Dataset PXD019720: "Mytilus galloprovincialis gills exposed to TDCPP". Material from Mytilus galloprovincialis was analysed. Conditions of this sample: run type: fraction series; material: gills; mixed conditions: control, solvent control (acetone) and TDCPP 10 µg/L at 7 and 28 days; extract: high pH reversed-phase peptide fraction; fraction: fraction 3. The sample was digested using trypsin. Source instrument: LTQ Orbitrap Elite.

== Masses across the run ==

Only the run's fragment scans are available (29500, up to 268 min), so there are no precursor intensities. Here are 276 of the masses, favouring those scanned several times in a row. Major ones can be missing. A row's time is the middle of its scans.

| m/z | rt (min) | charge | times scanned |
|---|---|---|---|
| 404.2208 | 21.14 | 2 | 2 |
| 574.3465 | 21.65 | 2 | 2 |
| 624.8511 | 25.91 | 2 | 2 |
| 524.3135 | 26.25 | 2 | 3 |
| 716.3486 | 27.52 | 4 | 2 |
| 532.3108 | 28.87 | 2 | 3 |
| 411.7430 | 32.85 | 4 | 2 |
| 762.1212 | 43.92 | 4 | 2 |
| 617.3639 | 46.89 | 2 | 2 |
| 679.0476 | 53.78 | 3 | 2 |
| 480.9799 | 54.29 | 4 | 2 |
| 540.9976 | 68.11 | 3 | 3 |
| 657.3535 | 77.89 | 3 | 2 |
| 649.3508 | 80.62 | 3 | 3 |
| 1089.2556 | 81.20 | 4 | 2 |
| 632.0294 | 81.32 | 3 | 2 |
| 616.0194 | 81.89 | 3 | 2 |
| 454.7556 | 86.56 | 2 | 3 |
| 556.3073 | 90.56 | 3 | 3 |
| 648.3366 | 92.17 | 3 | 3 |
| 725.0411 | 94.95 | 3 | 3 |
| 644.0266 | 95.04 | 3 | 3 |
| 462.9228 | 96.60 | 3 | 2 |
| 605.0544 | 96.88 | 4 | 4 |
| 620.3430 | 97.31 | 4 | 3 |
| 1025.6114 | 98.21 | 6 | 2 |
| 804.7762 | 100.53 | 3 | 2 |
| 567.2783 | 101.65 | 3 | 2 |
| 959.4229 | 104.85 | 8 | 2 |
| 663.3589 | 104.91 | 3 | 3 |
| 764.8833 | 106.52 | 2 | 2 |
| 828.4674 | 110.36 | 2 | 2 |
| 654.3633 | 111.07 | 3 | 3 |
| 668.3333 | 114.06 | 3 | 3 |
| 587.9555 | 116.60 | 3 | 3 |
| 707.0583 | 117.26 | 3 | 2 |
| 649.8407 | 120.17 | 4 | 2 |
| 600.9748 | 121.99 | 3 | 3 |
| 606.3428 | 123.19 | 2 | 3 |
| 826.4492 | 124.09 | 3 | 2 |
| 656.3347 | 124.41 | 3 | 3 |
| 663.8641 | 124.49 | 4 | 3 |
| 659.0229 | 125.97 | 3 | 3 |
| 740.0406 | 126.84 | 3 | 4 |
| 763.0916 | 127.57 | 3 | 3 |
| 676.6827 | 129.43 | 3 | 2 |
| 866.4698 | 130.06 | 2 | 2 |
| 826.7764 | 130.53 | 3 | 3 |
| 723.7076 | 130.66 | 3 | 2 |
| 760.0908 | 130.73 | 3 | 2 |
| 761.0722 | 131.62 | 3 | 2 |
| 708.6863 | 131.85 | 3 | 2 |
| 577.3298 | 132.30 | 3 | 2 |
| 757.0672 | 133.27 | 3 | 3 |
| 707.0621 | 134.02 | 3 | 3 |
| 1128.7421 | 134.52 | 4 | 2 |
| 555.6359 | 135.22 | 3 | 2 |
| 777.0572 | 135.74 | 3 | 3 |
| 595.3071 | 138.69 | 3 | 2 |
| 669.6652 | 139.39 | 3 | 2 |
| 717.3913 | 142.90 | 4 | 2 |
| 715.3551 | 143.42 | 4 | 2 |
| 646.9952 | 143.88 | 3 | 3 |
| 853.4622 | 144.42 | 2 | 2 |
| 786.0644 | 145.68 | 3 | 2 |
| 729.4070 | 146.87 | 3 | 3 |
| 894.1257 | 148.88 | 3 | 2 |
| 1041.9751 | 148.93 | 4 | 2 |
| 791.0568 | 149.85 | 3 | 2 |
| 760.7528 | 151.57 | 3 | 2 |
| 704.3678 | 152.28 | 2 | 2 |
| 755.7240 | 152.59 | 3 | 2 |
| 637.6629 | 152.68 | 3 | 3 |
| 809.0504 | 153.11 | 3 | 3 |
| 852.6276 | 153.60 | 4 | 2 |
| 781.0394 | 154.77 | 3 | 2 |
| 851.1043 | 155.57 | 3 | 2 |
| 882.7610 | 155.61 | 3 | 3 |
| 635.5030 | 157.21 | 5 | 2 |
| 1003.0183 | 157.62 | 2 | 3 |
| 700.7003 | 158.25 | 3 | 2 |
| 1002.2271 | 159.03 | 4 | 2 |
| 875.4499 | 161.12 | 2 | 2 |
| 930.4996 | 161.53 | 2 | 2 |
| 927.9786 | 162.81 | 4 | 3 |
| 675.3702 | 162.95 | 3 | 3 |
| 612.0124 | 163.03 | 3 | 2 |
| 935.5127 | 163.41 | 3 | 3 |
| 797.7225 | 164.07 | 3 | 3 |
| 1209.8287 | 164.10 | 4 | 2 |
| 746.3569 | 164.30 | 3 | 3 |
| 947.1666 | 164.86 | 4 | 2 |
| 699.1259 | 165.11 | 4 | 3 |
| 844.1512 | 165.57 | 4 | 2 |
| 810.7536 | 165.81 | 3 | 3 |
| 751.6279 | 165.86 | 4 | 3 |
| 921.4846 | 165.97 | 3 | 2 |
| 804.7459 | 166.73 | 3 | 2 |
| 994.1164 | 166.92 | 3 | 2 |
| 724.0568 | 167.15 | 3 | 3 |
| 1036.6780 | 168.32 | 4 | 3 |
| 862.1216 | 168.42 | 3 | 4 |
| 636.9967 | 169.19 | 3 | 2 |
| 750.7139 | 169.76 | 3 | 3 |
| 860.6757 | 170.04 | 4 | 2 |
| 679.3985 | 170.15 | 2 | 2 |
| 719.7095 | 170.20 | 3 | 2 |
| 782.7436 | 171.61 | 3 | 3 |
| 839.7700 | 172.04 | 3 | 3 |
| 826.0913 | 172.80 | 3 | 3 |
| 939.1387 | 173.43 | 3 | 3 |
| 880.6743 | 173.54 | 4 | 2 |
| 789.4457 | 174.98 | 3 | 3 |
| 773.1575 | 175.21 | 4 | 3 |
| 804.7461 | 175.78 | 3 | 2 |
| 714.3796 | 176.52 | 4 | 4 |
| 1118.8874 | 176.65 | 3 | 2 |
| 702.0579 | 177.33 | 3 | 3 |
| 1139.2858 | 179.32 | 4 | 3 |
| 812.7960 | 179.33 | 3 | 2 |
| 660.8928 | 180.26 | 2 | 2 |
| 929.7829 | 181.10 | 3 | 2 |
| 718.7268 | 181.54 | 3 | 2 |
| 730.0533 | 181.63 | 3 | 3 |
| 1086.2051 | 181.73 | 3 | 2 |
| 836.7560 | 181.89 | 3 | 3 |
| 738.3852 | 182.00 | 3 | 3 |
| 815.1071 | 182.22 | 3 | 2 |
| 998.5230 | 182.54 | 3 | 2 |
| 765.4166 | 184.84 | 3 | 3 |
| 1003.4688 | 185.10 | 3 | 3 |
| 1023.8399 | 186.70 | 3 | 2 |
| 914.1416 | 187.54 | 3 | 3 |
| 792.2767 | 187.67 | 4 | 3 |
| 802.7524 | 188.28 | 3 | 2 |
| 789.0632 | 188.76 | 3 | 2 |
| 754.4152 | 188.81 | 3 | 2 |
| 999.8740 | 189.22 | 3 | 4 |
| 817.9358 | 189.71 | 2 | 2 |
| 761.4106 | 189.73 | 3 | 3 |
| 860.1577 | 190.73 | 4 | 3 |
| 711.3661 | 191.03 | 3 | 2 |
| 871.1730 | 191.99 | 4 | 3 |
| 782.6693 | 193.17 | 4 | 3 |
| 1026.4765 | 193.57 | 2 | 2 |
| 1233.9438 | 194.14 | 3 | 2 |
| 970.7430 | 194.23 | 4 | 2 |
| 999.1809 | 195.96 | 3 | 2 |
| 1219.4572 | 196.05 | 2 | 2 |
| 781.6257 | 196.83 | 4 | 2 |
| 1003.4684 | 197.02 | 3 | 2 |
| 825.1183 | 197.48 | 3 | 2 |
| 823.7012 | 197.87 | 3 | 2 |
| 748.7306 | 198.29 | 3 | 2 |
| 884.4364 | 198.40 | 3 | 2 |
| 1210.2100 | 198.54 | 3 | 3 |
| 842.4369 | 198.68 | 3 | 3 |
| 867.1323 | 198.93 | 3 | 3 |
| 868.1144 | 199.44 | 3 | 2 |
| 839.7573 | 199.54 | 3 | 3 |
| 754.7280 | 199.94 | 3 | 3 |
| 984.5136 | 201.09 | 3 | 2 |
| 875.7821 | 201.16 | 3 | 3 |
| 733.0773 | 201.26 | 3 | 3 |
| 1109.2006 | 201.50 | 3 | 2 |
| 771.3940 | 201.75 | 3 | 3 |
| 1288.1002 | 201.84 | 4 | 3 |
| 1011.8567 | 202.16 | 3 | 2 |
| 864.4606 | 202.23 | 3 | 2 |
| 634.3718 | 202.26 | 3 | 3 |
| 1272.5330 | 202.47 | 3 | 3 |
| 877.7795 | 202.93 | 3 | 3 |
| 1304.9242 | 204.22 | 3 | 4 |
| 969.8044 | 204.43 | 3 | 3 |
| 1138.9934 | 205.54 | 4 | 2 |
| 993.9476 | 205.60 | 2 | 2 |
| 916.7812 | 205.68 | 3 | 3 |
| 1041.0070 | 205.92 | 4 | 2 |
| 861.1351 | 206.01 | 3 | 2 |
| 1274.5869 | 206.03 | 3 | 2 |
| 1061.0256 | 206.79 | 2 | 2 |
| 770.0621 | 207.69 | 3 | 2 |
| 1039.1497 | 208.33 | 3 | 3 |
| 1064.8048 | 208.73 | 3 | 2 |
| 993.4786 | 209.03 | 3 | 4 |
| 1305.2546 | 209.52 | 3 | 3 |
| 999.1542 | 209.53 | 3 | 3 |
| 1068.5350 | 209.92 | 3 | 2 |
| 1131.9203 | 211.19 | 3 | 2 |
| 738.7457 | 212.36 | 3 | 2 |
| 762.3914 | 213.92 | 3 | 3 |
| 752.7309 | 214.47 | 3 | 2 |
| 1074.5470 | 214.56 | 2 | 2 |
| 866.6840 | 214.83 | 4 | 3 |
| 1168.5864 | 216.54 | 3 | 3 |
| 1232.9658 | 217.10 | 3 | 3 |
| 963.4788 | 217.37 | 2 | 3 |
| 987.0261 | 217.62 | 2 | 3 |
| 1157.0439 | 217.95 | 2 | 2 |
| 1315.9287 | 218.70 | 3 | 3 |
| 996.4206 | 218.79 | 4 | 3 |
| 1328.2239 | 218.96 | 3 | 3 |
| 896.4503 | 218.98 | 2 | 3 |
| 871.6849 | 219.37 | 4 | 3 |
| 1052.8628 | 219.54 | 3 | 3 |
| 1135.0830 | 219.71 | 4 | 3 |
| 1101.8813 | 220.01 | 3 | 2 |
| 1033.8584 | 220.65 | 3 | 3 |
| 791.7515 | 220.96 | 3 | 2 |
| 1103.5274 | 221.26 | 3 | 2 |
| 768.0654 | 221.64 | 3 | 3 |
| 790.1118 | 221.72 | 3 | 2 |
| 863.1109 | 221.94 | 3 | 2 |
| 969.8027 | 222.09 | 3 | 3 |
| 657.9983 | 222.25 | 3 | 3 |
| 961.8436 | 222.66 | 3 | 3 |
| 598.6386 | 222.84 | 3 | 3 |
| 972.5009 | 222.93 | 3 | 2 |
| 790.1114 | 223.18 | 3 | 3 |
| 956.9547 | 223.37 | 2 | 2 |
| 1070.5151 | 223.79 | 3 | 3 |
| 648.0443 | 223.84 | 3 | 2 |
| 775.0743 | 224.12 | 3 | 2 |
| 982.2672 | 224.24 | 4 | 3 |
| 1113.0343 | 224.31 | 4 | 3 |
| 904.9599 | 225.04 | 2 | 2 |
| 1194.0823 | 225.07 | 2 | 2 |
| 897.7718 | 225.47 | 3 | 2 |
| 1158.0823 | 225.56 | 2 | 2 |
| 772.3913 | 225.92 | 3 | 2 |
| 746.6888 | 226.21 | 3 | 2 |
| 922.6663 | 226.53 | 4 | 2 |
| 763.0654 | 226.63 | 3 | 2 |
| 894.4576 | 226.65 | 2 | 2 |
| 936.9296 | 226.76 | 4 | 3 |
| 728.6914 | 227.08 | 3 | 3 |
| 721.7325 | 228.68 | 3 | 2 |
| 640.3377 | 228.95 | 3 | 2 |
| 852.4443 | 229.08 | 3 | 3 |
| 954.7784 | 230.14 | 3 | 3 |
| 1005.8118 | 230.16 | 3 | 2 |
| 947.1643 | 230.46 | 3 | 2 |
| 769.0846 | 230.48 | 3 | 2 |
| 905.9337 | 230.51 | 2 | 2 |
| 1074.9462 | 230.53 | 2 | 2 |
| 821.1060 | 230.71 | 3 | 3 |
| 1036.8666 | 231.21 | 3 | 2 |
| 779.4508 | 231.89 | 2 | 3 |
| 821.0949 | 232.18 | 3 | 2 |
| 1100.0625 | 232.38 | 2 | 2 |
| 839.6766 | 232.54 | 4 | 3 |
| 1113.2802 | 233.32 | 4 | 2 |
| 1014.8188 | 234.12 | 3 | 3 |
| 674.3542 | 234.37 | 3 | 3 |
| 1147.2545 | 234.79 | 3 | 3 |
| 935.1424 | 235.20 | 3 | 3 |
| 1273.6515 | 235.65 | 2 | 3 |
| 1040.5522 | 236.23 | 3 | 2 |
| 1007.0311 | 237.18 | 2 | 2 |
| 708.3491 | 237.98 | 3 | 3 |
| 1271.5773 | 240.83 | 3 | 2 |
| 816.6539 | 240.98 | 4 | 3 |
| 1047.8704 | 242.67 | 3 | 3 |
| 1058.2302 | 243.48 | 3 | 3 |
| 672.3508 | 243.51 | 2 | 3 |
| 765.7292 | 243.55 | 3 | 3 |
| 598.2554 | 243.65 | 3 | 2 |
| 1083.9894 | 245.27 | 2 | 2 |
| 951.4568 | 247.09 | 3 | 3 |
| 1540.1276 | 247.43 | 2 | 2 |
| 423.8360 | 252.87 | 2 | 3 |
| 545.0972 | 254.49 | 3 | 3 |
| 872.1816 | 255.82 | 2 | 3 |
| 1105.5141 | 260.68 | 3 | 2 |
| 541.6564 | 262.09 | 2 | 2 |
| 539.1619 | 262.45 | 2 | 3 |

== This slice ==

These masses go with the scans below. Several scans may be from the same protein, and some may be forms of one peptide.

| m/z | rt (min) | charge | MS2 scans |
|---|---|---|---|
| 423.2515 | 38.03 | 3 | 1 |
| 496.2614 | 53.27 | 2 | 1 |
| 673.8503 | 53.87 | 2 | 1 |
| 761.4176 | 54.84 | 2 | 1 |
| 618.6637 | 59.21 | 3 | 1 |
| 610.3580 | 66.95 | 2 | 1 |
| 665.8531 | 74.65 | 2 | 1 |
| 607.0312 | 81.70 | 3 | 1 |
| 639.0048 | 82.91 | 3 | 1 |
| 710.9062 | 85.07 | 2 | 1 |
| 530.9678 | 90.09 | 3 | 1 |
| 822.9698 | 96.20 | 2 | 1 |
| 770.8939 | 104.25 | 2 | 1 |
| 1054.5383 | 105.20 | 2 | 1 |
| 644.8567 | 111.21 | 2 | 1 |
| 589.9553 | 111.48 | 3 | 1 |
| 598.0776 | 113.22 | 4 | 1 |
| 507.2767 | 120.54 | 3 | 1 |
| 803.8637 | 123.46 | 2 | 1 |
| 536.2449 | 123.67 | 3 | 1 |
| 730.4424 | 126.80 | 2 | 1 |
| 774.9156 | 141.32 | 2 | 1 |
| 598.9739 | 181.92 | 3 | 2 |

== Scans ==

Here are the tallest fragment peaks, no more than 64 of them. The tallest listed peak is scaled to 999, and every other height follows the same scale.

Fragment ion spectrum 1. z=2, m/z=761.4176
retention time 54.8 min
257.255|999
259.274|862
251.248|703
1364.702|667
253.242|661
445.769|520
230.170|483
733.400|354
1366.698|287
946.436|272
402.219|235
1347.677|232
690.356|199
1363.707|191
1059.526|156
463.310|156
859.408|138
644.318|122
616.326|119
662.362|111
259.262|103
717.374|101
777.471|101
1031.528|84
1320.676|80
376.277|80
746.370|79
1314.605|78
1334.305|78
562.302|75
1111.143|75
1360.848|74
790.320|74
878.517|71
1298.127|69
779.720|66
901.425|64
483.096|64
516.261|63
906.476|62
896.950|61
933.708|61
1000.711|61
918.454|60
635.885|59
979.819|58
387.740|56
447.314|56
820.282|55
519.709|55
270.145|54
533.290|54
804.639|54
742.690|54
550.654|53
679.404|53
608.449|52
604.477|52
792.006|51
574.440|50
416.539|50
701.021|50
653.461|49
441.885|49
Fragment ions: 376.277 [y1 +K[+229.1629]]; 463.310 [y2 +S]; 777.471 [y5 +NSI]; 878.517 [y6 +T]; 402.219 [b2 +[+229.1629]-GD]; 516.261 [b3 +N]; 644.318 [b4 +Q]; 859.408 [b6 +TN]; 946.436 [b7 +S]; 1059.526 [b8 +I]; 616.326 [a4]; 918.454 [a7]; 1031.528 [a8]; 230.170 [intact tag]
Proposed peptides: {"[+229.1629]-GDNQTNSISK[+229.1629]": "90%"}
Source protein: Coronin (MGAL_10B069453, A0A8B6CM73)

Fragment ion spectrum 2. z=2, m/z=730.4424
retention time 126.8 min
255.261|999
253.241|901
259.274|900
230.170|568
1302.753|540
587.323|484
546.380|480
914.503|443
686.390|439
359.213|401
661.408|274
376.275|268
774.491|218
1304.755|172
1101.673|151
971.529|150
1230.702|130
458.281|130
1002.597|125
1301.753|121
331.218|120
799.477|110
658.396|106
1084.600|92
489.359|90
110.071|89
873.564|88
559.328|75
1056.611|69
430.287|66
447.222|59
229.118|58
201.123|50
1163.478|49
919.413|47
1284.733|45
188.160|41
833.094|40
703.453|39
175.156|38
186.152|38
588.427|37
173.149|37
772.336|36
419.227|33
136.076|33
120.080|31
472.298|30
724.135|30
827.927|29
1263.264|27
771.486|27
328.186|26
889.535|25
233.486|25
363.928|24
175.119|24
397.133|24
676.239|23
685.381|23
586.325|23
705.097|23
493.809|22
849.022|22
Fragment ions: 376.275 [y1 +K[+229.1629]]; 489.359 [y2 +I]; 546.380 [y3 +G]; 661.408 [y4 +D]; 774.491 [y5 +I]; 873.564 [y6 +V]; 1002.597 [y7 +E]; 1101.673 [y8 +V]; 359.213 [b1 +[+229.1629]-E]; 458.281 [b2 +V]; 587.323 [b3 +E]; 686.390 [b4 +V]; 799.477 [b5 +I]; 914.503 [b6 +D]; 971.529 [b7 +G]; 1084.600 [b8 +I]; 331.218 [a1]; 430.287 [a2]; 559.328 [a3]; 658.396 [a4]; 771.486 [a5]; 1056.611 [a8]; 201.123 [internal VE-CO]; 229.118 [internal VE]; 328.186 [internal VEV]; 230.170 [intact tag]
Proposed peptides: {"[+229.1629]-EVEVIDGIK[+229.1629]": "99%"}
Source protein: Tektin (MGAL_10B039022, A0A8B6CY60)

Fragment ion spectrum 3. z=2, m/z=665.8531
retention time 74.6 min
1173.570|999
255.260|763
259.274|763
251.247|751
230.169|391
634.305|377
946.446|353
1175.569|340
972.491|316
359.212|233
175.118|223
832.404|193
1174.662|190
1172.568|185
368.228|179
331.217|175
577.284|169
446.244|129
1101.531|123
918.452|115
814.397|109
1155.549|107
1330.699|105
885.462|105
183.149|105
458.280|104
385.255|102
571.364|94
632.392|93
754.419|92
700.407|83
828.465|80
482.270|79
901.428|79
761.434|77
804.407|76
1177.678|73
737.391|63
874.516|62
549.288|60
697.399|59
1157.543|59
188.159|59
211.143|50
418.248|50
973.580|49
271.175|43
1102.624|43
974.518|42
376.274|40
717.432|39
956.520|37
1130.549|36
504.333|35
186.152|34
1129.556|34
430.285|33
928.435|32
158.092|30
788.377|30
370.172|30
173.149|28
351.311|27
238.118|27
Fragment ions: 175.118 [y1 +R]; 385.255 [y3 +PI]; 697.399 [y6 +PTN]; 754.419 [y7 +G]; 885.462 [y8 +M]; 972.491 [y9 +S]; 359.212 [b1 +[+229.1629]-E]; 446.244 [b2 +S]; 577.284 [b3 +M]; 634.305 [b4 +G]; 832.404 [b6 +PT]; 946.446 [b7 +N]; 158.092 [y1-NH3]; 271.175 [y2-NH3]; 368.228 [y3-NH3]; 482.270 [y4-NH3]; 737.391 [y7-NH3]; 814.397 [b6-H2O]; 928.435 [b7-H2O]; 331.217 [a1]; 418.248 [a2]; 549.288 [a3]; 804.407 [a6]; 918.452 [a7]; 1330.699 [precursor]; 370.172 [internal GPTN]; 230.169 [intact tag]
Proposed peptides: {"[+229.1629]-ESMGPTNPIR": "99%"}
Source protein: 14-3-3 protein gamma/eta (MGAL_10B084759, A0A8B6CDR3)

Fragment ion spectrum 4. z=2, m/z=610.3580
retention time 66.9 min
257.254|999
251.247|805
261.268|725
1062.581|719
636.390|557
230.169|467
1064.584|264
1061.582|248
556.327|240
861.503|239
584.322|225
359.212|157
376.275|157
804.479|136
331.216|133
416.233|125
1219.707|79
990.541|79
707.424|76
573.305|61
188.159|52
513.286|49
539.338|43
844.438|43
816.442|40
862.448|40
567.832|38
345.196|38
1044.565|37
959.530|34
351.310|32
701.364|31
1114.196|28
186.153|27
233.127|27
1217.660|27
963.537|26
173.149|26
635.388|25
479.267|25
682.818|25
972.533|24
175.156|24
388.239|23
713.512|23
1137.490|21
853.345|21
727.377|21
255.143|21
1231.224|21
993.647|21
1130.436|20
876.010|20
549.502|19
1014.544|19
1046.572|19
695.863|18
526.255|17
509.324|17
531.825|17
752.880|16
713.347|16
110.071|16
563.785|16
Fragment ions: 376.275 [y1 +K[+229.1629]]; 539.338 [y2 +Y]; 636.390 [y3 +P]; 707.424 [y4 +A]; 804.479 [y5 +P]; 861.503 [y6 +G]; 359.212 [b1 +[+229.1629]-E]; 416.233 [b2 +G]; 513.286 [b3 +P]; 584.322 [b4 +A]; 844.438 [b6 +PY]; 331.216 [a1]; 388.239 [a2]; 556.327 [a4]; 816.442 [a6]; 1219.707 [precursor]; 230.169 [intact tag]
Proposed peptides: {"[+229.1629]-EGPAPYK[+229.1629]": "99%"}
Source protein: Adenylyl cyclase-associated protein (MGAL_10B040903, A0A8B6D2D4)

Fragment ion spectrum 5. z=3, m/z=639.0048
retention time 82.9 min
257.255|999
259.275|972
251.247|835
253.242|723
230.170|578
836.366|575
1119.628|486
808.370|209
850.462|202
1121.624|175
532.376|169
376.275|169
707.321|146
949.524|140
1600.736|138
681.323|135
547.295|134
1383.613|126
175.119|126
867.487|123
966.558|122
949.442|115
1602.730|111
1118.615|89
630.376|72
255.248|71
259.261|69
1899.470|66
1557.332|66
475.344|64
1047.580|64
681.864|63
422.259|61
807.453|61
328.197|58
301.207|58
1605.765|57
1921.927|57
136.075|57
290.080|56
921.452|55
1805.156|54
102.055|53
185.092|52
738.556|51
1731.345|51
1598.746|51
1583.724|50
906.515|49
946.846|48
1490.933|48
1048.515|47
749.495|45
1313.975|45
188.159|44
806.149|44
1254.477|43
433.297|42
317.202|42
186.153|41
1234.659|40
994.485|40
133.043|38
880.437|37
Fragment ions: 175.119 [y1 +R]; 532.376 [y2 +K[+229.1629]]; 867.487 [y5 +GYD]; 966.558 [y6 +V]; 317.202 [b1 +[+229.1629]-S]; 547.295 [b3 +TE]; 707.321 [b4 +C[+57.0215]]; 836.366 [b5 +E]; 949.442 [b6 +I]; 1048.515 [b7 +V]; 1383.613 [b10 +GYD]; 630.376 [y3-NH3]; 850.462 [y5-NH3]; 949.524 [y6-NH3]; 808.370 [a5]; 921.452 [a6]; 102.055 [immonium E]; 133.043 [immonium C(cam)]; 136.075 [immonium Y]; 230.170 [intact tag]
Proposed peptides: {"[+229.1629]-STEC[+57.0215]EIVGYDK[+229.1629]R": "99%"}
Source protein: Elongation factor Tu, mitochondrial (MGAL_10B052720, A0A8B6EGY0)

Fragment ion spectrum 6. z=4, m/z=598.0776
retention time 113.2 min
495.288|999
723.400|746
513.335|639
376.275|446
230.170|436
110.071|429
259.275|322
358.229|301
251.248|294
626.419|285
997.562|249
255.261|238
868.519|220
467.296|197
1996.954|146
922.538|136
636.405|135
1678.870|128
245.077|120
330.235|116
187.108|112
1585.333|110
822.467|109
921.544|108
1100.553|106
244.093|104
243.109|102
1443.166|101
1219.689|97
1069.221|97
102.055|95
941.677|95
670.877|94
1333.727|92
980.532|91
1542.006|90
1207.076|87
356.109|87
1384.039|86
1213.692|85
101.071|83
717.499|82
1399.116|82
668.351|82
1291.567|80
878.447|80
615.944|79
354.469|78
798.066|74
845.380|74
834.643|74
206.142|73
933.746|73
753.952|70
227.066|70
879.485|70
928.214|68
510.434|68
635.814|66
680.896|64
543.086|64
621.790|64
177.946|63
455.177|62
Fragment ions: 376.275 [y1 +K[+229.1629]]; 513.335 [y2 +H]; 626.419 [y3 +L]; 868.519 [y5 +NQ]; 997.562 [y6 +E]; 358.229 [b1 +[+229.1629]-Q]; 495.288 [b2 +H]; 723.400 [b4 +ID]; 822.467 [b5 +V]; 921.544 [b6 +V]; 980.532 [y6-NH3]; 330.235 [a1]; 467.296 [a2]; 227.066 [internal DE-H2O]; 243.109 [internal NQ]; 244.093 [internal QD]; 245.077 [internal DE]; 101.071 [immonium Q]; 102.055 [immonium E]; 110.071 [immonium H]; 230.170 [intact tag]
Proposed peptides: {"[+229.1629]-QHIDVVQDEVENQLHK[+229.1629]": "99%"}
Source protein: Tektin (MGAL_10B039022, A0A8B6CY60)

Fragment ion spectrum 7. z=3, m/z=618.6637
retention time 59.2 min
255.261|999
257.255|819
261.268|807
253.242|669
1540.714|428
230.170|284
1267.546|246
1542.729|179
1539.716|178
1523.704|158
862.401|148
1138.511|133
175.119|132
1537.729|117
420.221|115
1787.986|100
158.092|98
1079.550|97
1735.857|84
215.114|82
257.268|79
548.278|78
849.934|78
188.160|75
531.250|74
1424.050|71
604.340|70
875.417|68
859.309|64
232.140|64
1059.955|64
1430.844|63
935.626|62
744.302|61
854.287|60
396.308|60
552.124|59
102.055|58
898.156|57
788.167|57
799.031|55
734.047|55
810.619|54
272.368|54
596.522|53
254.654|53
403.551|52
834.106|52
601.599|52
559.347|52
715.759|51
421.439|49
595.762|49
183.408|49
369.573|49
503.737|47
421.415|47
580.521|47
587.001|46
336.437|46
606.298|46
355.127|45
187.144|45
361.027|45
Fragment ions: 175.119 [y1 +R]; 232.140 [y2 +G]; 420.221 [y4 +ST]; 548.278 [y5 +Q]; 862.401 [y8 +NEA]; 1138.511 [y10 +FE]; 1267.546 [y11 +E]; 158.092 [y1-NH3]; 215.114 [y2-NH3]; 531.250 [y5-NH3]; 102.055 [immonium E]; 230.170 [intact tag]
Proposed peptides: {"[+229.1629]-K[+229.1629]EFENEAQSTGR": "90%"}
Source protein: Chitinase (MGAL_10B011219, A0A8B6E560)

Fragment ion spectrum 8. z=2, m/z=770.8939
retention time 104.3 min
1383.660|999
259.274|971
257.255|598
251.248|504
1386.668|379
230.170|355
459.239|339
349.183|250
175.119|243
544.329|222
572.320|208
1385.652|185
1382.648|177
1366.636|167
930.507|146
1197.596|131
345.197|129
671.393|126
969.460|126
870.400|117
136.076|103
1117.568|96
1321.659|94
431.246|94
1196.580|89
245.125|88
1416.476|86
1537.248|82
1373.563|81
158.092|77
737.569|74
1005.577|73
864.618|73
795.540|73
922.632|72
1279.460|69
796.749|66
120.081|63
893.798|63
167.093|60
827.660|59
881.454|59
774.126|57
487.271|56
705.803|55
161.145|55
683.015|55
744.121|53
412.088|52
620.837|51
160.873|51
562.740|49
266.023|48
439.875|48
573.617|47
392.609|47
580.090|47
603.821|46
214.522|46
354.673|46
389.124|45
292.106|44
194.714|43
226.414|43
Fragment ions: 175.119 [y1 +R]; 349.183 [y3 +SS]; 870.400 [y8]; 969.460 [y9 +V]; 1196.580 [y11 +NI]; 345.197 [b1 +[+229.1629]-D]; 459.239 [b2 +N]; 572.320 [b3 +I]; 671.393 [b4 +V]; 930.507 [b7 +TTG]; 158.092 [y1-NH3]; 245.125 [y2-NH3]; 431.246 [a2]; 544.329 [a3]; 120.081 [immonium F]; 230.170 [intact tag]
Proposed peptides: {"[+229.1629]-DNIVTTGFDSSR": "99%"}
Source protein: Coronin (MGAL_10B069453, A0A8B6CM73)

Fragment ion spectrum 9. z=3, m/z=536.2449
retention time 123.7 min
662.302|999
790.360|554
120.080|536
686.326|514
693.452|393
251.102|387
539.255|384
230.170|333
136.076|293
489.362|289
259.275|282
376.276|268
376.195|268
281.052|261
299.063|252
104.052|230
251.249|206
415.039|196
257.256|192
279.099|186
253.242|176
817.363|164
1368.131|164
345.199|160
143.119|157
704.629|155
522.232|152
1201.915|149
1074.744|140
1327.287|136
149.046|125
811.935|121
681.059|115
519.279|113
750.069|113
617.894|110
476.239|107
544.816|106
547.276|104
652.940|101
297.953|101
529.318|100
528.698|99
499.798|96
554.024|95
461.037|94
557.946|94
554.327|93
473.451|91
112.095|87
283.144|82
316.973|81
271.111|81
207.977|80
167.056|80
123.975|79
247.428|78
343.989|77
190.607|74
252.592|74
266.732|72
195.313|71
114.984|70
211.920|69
Fragment ions: 376.195 [y3 +SNR]; 539.255 [y4 +Y]; 686.326 [y5 +F]; 817.363 [y6 +M]; 345.199 [b1 +[+229.1629]-D]; 476.239 [b2 +M]; 547.276 [b3 +A]; 662.302 [b4 +D]; 790.360 [b6 +AG]; 522.232 [y4-NH3]; 519.279 [a3]; 104.052 [immonium M]; 120.080 [immonium F]; 136.076 [immonium Y]; 230.170 [intact tag]
Proposed peptides: {"[+229.1629]-DMADAGMFYSNR": "99%"}
Source protein: Adenylyl cyclase-associated protein (MGAL_10B040903, A0A8B6D2D4)

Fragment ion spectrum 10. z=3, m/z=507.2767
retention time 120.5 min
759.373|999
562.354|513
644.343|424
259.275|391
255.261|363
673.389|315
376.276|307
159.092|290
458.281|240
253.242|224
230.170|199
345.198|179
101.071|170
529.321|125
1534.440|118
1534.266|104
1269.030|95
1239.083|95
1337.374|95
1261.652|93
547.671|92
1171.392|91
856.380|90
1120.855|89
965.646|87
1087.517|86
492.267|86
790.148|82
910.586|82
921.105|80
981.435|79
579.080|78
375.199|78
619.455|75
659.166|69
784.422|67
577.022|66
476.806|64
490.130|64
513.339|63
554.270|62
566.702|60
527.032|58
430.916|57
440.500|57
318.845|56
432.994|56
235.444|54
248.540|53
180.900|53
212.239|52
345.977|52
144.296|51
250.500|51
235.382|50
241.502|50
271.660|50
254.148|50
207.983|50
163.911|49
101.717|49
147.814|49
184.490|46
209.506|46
Fragment ions: 376.276 [y1 +K[+229.1629]]; 562.354 [y2 +W]; 345.198 [b1 +[+229.1629]-D]; 458.281 [b2 +L]; 529.321 [b3 +A]; 644.343 [b4 +D]; 759.373 [b5 +D]; 673.389 [y3-NH3]; 101.071 [immonium Q]; 159.092 [immonium W]; 230.170 [intact tag]
Proposed peptides: {"[+229.1629]-DLADDAQWK[+229.1629]": "99%"}
Source protein: Calponin-homology (CH) domain-containing protein (MGAL_10B092334A, A0A8B6CFZ5)

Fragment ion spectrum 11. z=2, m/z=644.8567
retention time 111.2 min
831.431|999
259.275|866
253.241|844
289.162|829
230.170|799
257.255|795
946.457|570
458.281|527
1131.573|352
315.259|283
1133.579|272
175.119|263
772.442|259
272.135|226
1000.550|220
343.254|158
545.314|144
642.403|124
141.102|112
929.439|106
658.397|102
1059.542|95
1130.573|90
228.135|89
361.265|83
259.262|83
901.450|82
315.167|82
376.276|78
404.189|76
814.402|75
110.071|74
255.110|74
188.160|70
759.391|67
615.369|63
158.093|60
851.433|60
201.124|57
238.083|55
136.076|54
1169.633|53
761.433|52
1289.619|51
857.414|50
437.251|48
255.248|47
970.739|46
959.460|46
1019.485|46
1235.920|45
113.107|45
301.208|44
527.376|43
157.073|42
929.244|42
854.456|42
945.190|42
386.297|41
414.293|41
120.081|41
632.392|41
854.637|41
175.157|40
Fragment ions: 175.119 [y1 +R]; 289.162 [y2 +N]; 404.189 [y3 +D]; 831.431 [y7]; 946.457 [y8 +N[+0.9840]]; 343.254 [b1 +[+229.1629]-I]; 458.281 [b2 +N[+0.9840]]; 545.314 [b3 +S]; 658.397 [b4 +L]; 772.442 [b5 +N]; 1000.550 [b7 +LD]; 158.093 [y1-NH3]; 272.135 [y2-NH3]; 814.402 [y7-NH3]; 929.439 [y8-NH3]; 315.259 [a1]; 201.124 [internal SL]; 228.135 [internal LN]; 315.167 [internal SLN]; 230.170 [intact tag]
Proposed peptides: {"[+229.1629]-IN[+0.9840]SLNLDNR": "99%"}
Source protein: Tektin (MGAL_10B039022, A0A8B6CY60)

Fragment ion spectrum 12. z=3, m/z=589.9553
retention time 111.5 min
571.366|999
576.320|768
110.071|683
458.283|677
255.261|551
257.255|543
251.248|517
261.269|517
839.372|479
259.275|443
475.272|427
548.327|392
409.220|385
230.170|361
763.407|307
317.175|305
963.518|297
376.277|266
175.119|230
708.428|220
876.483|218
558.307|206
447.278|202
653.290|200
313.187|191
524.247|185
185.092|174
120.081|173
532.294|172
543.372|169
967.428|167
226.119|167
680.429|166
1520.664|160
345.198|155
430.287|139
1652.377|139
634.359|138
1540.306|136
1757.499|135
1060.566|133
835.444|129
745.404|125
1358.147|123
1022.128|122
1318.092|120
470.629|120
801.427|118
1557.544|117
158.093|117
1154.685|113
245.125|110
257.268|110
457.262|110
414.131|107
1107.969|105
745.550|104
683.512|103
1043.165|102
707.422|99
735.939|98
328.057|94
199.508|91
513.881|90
Fragment ions: 175.119 [y1 +R]; 409.220 [y3 +FS]; 524.247 [y4 +D]; 653.290 [y5 +E]; 839.372 [y6 +W]; 967.428 [y7 +Q]; 475.272 [b3 +[+229.1629]-GST]; 576.320 [b4 +T]; 801.427 [b6 +PQ]; 158.093 [y1-NH3]; 245.125 [y2-NH3]; 457.262 [b3-H2O]; 558.307 [b4-H2O]; 447.278 [a3]; 548.327 [a4]; 120.081 [immonium F]; 230.170 [intact tag]
Proposed peptides: {"[+229.1629]-GSTTPQQWEDFSR": "99%"}
Source protein: Tektin (MGAL_10B039022, A0A8B6CY60)
Another precursor seems to contribute: [+229.1629]-DLLHPSLEEEK[+229.1629], charge 3, m/z 590.00; its peaks: 376.277 [y1]; 458.283 [b2]; 571.366 [b3]; 634.359 [y3]; 708.428 [b4]; 763.407 [y4]; 876.483 [y5]; 963.518 [y6]

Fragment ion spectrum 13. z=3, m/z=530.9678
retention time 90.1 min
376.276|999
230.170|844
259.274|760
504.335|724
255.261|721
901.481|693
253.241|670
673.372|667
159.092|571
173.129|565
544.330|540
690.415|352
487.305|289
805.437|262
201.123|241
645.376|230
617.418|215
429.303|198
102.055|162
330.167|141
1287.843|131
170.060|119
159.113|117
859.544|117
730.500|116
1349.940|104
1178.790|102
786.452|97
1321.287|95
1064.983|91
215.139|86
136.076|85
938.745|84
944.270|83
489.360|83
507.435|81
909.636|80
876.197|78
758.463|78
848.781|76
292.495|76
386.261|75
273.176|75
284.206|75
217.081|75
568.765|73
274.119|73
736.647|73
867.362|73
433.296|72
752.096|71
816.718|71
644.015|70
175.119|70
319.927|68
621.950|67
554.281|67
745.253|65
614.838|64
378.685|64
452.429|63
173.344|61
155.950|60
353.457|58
Fragment ions: 376.276 [y1 +K[+229.1629]]; 504.335 [y2 +Q]; 690.415 [y3 +W]; 805.437 [y4 +D]; 429.303 [b2 +AK[+229.1629]]; 544.330 [b3 +D]; 673.372 [b4 +E]; 786.452 [b5 +L]; 901.481 [b6 +D]; 487.305 [y2-NH3]; 645.376 [a4]; 758.463 [a5]; 102.055 [immonium E]; 159.092 [immonium W]; 230.170 [intact tag]
Proposed peptides: {"AK[+229.1629]DELDWQK[+229.1629]": "99%"}
Source protein: Tektin (MGAL_10B039022, A0A8B6CY60)

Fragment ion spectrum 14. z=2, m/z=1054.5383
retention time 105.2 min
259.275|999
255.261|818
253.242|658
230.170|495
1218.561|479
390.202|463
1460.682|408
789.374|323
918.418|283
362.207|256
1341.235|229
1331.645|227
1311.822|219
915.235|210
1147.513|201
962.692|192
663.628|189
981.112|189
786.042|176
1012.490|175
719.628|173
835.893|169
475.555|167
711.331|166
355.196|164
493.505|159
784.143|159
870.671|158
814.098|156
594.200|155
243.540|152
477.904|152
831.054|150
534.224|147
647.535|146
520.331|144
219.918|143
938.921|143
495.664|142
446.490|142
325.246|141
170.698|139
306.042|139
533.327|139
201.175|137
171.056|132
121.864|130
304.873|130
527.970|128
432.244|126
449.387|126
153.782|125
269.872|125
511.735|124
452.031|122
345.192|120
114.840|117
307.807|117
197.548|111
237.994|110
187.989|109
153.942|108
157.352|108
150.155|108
Fragment ions: 520.331 [y3 +SGK[+229.1629]]; 390.202 [b1 +[+229.1629]-C[+57.0215]]; 789.374 [b6]; 918.418 [b7 +E]; 1147.513 [b9 +TQ]; 1218.561 [b10 +A]; 1331.645 [b11 +L]; 1460.682 [b12 +E]; 362.207 [a1]; 230.170 [intact tag]
Proposed peptides: {"[+229.1629]-C[+57.0215]IGGGDETQALEQSGK[+229.1629]": "99%"}
Source protein: Glutaredoxin 3 (MGAL_10B007503, A0A8B6F9G8)

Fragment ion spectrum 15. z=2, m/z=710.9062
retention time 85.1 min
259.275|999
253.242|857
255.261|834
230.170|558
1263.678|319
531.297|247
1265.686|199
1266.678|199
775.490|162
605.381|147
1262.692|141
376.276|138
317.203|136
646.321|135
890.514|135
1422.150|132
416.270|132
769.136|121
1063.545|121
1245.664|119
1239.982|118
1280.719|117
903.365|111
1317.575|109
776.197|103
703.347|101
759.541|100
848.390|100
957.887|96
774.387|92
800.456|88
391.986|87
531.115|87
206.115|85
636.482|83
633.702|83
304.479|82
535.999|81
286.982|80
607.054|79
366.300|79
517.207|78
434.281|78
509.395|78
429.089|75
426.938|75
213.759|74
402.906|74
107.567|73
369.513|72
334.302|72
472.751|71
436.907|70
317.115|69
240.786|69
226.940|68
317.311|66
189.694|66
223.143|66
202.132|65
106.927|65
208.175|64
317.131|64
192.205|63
Fragment ions: 376.276 [y1 +K[+229.1629]]; 605.381 [y3 +TQ]; 775.490 [y5 +GL]; 890.514 [y6 +D]; 317.203 [b1 +[+229.1629]-S]; 416.270 [b2 +V]; 531.297 [b3 +N[+0.9840]]; 646.321 [b4 +D]; 703.347 [b5 +G]; 230.170 [intact tag]
Proposed peptides: {"[+229.1629]-SVN[+0.9840]DGLTQK[+229.1629]": "90%"}
Source protein: Uncharacterized protein (MGAL_10B001404, A0A8B6CXQ1)

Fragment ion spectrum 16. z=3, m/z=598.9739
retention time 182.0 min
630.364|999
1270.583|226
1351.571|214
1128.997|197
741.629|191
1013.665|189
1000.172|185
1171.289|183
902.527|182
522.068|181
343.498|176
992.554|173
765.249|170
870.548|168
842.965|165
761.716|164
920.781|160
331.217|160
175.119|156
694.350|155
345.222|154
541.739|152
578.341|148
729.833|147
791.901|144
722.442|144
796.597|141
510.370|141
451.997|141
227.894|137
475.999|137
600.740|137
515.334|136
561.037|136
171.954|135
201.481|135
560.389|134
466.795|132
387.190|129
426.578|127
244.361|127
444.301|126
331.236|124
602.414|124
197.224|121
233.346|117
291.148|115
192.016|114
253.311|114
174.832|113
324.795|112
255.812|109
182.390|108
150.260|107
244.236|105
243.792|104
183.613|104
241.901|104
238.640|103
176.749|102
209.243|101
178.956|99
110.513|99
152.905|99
Fragment ions: 175.119 [y1 +R]; 345.222 [y3 +GL]; 694.350 [y6 +FSD]; 331.217 [b1 +[+229.1629]-T]; 444.301 [b2 +I]; 515.334 [b3 +A]; 630.364 [b4 +D]
Proposed peptides: {"[+229.1629]-TIADLENDFSDGLR": "99%"}
Source protein: Calponin-homology (CH) domain-containing protein (MGAL_10B092334A, A0A8B6CFZ5)

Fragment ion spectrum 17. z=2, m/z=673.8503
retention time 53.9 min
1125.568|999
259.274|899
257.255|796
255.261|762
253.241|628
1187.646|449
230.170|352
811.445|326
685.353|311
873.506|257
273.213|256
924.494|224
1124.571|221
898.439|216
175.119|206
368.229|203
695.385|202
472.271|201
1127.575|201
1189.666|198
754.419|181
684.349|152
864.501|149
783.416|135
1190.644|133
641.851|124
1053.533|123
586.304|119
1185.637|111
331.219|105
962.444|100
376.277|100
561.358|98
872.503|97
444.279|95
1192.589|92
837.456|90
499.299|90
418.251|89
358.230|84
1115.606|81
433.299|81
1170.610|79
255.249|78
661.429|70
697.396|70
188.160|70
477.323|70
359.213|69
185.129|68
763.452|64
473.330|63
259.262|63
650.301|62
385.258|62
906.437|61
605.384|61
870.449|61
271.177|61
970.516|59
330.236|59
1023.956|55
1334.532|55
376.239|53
Compared with scan 3, this peptide measures about 15.99 Da heavier. The peaks in common include that scan's b1, y1, y3, y6 and y7. Shifted by that mass: that scan's b4 to 650.301, b7 to 962.444.
Fragment ions: 175.119 [y1 +R]; 385.258 [y3 +PI]; 499.299 [y4 +N]; 697.396 [y6 +PT]; 754.419 [y7 +G]; 359.213 [b1 +[+229.1629]-E]; 650.301 [b4 +SM[+15.9949]G]; 962.444 [b7 +PTN]; 271.177 [y2-NH3]; 368.229 [y3-NH3]; 837.456 [y8-CH4SO]; 924.494 [y9-CH4SO]; 586.304 [b4-CH4SO]; 331.219 [a1]; 418.251 [a2]; 641.851 [precursor-CH4SO^2]; 230.170 [intact tag]
Proposed peptides: {"[+229.1629]-ESM[+15.9949]GPTNPIR": "90%"}
Source protein: 14-3-3 protein gamma/eta (MGAL_10B084759, A0A8B6CDR3)
Another precursor seems to contribute: [+229.1629]-GANPDVQGK[+229.1629], charge 2, m/z 672.39; its peaks: 358.230 [b2]; 376.277 [y1]; 433.299 [y2]; 472.271 [b3]; 561.358 [y3]; 684.349 [b5]; 783.416 [b6]; 872.503 [y6]

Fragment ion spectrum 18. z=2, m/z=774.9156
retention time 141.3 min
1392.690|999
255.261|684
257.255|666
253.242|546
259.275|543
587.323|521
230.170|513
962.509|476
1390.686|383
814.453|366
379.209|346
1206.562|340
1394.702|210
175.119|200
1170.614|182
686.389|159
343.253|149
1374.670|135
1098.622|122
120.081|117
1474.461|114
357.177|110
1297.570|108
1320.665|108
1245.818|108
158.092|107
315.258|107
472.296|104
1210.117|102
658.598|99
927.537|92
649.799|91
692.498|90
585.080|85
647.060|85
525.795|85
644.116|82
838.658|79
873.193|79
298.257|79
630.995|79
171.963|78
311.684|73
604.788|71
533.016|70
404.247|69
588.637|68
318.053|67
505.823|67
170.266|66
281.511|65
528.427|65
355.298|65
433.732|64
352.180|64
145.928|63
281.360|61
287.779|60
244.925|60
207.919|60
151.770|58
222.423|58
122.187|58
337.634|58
Fragment ions: 175.119 [y1 +R]; 379.209 [y3 +FG]; 962.509 [y8]; 1206.562 [y10 +ED]; 343.253 [b1 +[+229.1629]-I]; 472.296 [b2 +E]; 587.323 [b3 +D]; 686.389 [b4 +V]; 814.453 [b5 +Q]; 927.537 [b6 +L]; 1170.614 [b8 +QD]; 158.092 [y1-NH3]; 315.258 [a1]; 357.177 [internal LQD]; 120.081 [immonium F]; 230.170 [intact tag]
Proposed peptides: {"[+229.1629]-IEDVQLQDFGR": "99%"}
Source protein: Chaperonin GroEL (MGAL_10B065034, A0A8B6GSX9)

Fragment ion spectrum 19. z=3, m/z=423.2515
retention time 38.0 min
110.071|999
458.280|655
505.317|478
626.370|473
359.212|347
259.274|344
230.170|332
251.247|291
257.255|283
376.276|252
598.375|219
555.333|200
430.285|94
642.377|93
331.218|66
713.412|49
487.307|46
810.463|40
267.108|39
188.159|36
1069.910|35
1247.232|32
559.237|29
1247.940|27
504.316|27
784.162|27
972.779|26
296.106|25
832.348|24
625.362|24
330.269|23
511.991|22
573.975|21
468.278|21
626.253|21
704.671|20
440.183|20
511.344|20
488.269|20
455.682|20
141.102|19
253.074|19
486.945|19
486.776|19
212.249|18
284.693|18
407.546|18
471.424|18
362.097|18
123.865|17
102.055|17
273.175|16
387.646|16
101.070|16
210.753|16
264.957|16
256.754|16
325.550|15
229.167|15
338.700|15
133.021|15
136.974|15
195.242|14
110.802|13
Fragment ions: 376.276 [y1 +K[+229.1629]]; 505.317 [y2 +E]; 642.377 [y3 +H]; 713.412 [y4 +A]; 810.463 [y5 +P]; 359.212 [b1 +[+229.1629]-E]; 458.280 [b2 +V]; 555.333 [b3 +P]; 626.370 [b4 +A]; 487.307 [y2-H2O]; 331.218 [a1]; 430.285 [a2]; 598.375 [a4]; 267.108 [internal HE]; 102.055 [immonium E]; 110.071 [immonium H]; 230.170 [intact tag]
Proposed peptides: {"[+229.1629]-EVPAHEK[+229.1629]": "99%"}
Source protein: Coatomer subunit beta (MGAL_10B014351, A0A8B6F1F4)

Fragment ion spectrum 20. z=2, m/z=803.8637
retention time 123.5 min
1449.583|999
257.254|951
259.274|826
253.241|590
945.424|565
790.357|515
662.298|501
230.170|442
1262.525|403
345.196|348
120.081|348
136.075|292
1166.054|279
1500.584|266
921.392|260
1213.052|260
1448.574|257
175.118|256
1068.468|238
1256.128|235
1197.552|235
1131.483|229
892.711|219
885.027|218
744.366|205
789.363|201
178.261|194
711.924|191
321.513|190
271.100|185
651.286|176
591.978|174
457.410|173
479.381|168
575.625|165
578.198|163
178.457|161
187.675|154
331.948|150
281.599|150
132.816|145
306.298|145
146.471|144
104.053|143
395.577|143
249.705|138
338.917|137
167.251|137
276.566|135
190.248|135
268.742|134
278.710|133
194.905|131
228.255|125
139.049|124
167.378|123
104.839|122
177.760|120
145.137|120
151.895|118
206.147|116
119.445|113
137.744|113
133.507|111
The same neutral mass as scan 9, at another charge and at about the same time. Shared peaks include scan 9's b1, b4 and b6.
Fragment ions: 175.118 [y1 +R]; 945.424 [y8]; 1131.483 [y10 +AD]; 1262.525 [y11 +M]; 345.196 [b1 +[+229.1629]-D]; 662.298 [b4 +MAD]; 790.357 [b6 +AG]; 921.392 [b7 +M]; 1068.468 [b8 +F]; 104.053 [immonium M]; 120.081 [immonium F]; 136.075 [immonium Y]; 230.170 [intact tag]
Proposed peptides: {"[+229.1629]-DMADAGMFYSNR": "99%"}
Source protein: Adenylyl cyclase-associated protein (MGAL_10B040903, A0A8B6D2D4)

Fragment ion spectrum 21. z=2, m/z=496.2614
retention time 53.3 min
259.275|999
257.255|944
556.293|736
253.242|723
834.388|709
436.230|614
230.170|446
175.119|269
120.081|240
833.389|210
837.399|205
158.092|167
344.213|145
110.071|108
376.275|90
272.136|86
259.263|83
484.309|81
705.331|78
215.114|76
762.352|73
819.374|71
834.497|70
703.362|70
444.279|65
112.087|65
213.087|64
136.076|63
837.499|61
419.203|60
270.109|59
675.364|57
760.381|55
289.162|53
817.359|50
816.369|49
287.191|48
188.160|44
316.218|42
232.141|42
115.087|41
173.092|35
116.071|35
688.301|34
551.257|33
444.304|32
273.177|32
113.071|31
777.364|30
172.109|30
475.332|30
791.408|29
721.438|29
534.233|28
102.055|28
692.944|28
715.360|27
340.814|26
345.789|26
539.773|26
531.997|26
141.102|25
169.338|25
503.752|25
Fragment ions: 175.119 [y1 +R]; 232.141 [y2 +G]; 289.162 [y3 +G]; 436.230 [y4 +F]; 551.257 [y5 +D]; 705.331 [y7 +GP]; 287.191 [b1 +[+229.1629]-G]; 344.213 [b2 +G]; 556.293 [b4 +PD]; 703.362 [b5 +F]; 760.381 [b6 +G]; 158.092 [y1-NH3]; 215.114 [y2-NH3]; 272.136 [y3-NH3]; 419.203 [y4-NH3]; 534.233 [y5-NH3]; 688.301 [y7-NH3]; 316.218 [a2]; 675.364 [a5]; 270.109 [internal GPD]; 112.087 [immonium R-NH3]; 120.081 [immonium F]; 230.170 [intact tag]
Proposed peptides: {"[+229.1629]-GGPDFGGR": "99%"}
Source protein: Speckle targeted PIP5K1A-regulated poly(A) polymerase (MGAL_10B014408, A0A8B6EVB3)

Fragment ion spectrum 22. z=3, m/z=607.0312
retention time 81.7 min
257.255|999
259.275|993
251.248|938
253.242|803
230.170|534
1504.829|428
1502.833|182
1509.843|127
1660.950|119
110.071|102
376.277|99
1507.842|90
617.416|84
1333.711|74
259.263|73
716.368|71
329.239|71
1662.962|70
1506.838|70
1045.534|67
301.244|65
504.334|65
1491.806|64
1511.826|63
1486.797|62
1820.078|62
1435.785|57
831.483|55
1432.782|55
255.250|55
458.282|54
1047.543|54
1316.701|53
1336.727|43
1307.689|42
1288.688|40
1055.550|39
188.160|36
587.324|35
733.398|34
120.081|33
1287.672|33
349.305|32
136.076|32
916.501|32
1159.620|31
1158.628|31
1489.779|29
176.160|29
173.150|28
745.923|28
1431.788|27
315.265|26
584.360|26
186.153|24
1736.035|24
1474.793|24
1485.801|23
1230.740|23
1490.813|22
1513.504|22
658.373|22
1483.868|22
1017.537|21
Fragment ions: 376.277 [y1 +K[+229.1629]]; 504.334 [y2 +Q]; 617.416 [y3 +L]; 745.923 [y8^2]; 329.239 [b1 +[+229.1629]-V]; 458.282 [b2 +E]; 587.324 [b3 +E]; 716.368 [b4 +E]; 658.373 [b7^2 +K[+229.1629]EL]; 301.244 [a1]; 230.170 [intact tag]
Proposed peptides: {"[+229.1629]-VEEEK[+229.1629]ELQK[+229.1629]": "90%"}
Source protein: Coatomer subunit beta (MGAL_10B014351, A0A8B6F1F4)

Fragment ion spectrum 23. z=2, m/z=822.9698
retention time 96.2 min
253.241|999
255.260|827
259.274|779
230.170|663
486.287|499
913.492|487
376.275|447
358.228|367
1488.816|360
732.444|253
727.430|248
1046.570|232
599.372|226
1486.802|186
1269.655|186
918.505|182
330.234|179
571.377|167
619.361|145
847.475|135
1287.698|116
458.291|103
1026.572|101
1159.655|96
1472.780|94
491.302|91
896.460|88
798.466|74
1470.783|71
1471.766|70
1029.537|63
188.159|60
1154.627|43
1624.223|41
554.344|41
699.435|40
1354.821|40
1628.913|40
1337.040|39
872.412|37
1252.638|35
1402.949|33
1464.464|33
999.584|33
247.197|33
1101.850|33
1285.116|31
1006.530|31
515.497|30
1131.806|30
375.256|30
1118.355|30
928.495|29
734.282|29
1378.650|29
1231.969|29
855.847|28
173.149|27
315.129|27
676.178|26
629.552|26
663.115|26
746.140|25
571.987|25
Fragment ions: 376.275 [y1 +K[+229.1629]]; 491.302 [y2 +D]; 619.361 [y3 +Q]; 732.444 [y4 +L]; 847.475 [y5 +D]; 918.505 [y6 +A]; 1046.570 [y7 +Q]; 1159.655 [y8 +I]; 1287.698 [y9 +Q]; 358.228 [b1 +[+229.1629]-Q]; 486.287 [b2 +Q]; 599.372 [b3 +I]; 727.430 [b4 +Q]; 798.466 [b5 +A]; 913.492 [b6 +D]; 1026.572 [b7 +L]; 1154.627 [b8 +Q]; 1269.655 [b9 +D]; 1029.537 [y7-NH3]; 896.460 [b6-NH3]; 1252.638 [b9-NH3]; 330.234 [a1]; 458.291 [a2]; 571.377 [a3]; 699.435 [a4]; 315.129 [internal QAD]; 230.170 [intact tag]
Proposed peptides: {"[+229.1629]-QQIQADLQDK[+229.1629]": "99%"}
Source protein: Tektin (MGAL_10B039022, A0A8B6CY60)

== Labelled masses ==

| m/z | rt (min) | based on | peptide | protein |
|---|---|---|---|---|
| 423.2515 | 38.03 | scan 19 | [+229.1629]-EVPAHEK[+229.1629] | Coatomer subunit beta (A0A8B6F1F4) |
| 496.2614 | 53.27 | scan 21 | [+229.1629]-GGPDFGGR | Speckle targeted PIP5K1A-regulated poly(A) polymerase (A0A8B6EVB3) |
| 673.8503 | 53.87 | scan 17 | [+229.1629]-ESM[+15.9949]GPTNPIR | 14-3-3 protein gamma/eta (A0A8B6CDR3) |
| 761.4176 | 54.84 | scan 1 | [+229.1629]-GDNQTNSISK[+229.1629] | Coronin (A0A8B6CM73) |
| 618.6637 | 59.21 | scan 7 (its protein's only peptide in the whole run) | [+229.1629]-K[+229.1629]EFENEAQSTGR | Chitinase (A0A8B6E560) (rests on one peptide) |
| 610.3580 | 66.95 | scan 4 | [+229.1629]-EGPAPYK[+229.1629] | Adenylyl cyclase-associated protein (A0A8B6D2D4) |
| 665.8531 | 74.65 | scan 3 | [+229.1629]-ESMGPTNPIR | 14-3-3 protein gamma/eta (A0A8B6CDR3) |
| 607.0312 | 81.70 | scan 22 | [+229.1629]-VEEEK[+229.1629]ELQK[+229.1629] | Coatomer subunit beta (A0A8B6F1F4) |
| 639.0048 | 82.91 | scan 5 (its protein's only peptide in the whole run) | [+229.1629]-STEC[+57.0215]EIVGYDK[+229.1629]R | Elongation factor Tu, mitochondrial (A0A8B6EGY0) (rests on one peptide) |
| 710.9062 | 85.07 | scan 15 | [+229.1629]-SVN[+0.9840]DGLTQK[+229.1629] | Uncharacterized protein (A0A8B6CXQ1) |
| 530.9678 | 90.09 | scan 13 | AK[+229.1629]DELDWQK[+229.1629] | Tektin (A0A8B6CY60) |
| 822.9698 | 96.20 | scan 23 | [+229.1629]-QQIQADLQDK[+229.1629] | Tektin (A0A8B6CY60) |
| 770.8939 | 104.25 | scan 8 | [+229.1629]-DNIVTTGFDSSR | Coronin (A0A8B6CM73) |
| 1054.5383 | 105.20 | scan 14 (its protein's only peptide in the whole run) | [+229.1629]-C[+57.0215]IGGGDETQALEQSGK[+229.1629] | Glutaredoxin 3 (A0A8B6F9G8) (rests on one peptide) |
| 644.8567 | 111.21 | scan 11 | [+229.1629]-IN[+0.9840]SLNLDNR | Tektin (A0A8B6CY60) |
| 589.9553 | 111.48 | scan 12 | [+229.1629]-GSTTPQQWEDFSR | Tektin (A0A8B6CY60) |
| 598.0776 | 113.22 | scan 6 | [+229.1629]-QHIDVVQDEVENQLHK[+229.1629] | Tektin (A0A8B6CY60) |
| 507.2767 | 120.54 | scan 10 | [+229.1629]-DLADDAQWK[+229.1629] | Calponin-homology (CH) domain-containing protein (A0A8B6CFZ5) |
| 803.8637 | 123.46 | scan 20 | [+229.1629]-DMADAGMFYSNR | Adenylyl cyclase-associated protein (A0A8B6D2D4) |
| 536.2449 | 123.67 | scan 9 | [+229.1629]-DMADAGMFYSNR | Adenylyl cyclase-associated protein (A0A8B6D2D4) |
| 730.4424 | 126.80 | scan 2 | [+229.1629]-EVEVIDGIK[+229.1629] | Tektin (A0A8B6CY60) |
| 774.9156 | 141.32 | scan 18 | [+229.1629]-IEDVQLQDFGR | Chaperonin GroEL (A0A8B6GSX9) |
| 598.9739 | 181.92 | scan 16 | [+229.1629]-TIADLENDFSDGLR | Calponin-homology (CH) domain-containing protein (A0A8B6CFZ5) |

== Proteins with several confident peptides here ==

- Scans 1 and 8: 2 peptides of Coronin (MGAL_10B069453, A0A8B6CM73). These scans cover residues 233-244 and 412-421 of its 968 residues.
- Scans 2, 6, 11, 12, 13 and 23: 6 peptides of Tektin (MGAL_10B039022, A0A8B6CY60). These scans cover residues 123-147, 169-178, 210-222, 274-282 and 380-388 of its 422 residues.
- Scans 4, 9 and 20: 2 peptides of Adenylyl cyclase-associated protein (MGAL_10B040903, A0A8B6D2D4). These scans cover residues 59-70 and 196-202 of its 388 residues.
- Scans 10 and 16: 2 peptides of Calponin-homology (CH) domain-containing protein (MGAL_10B092334A, A0A8B6CFZ5). These scans cover residues 23-31 and 52-65 of its 452 residues.
- Scans 19 and 22: 2 peptides of Coatomer subunit beta (MGAL_10B014351, A0A8B6F1F4). These scans cover residues 331-337 and 666-674 of its 977 residues.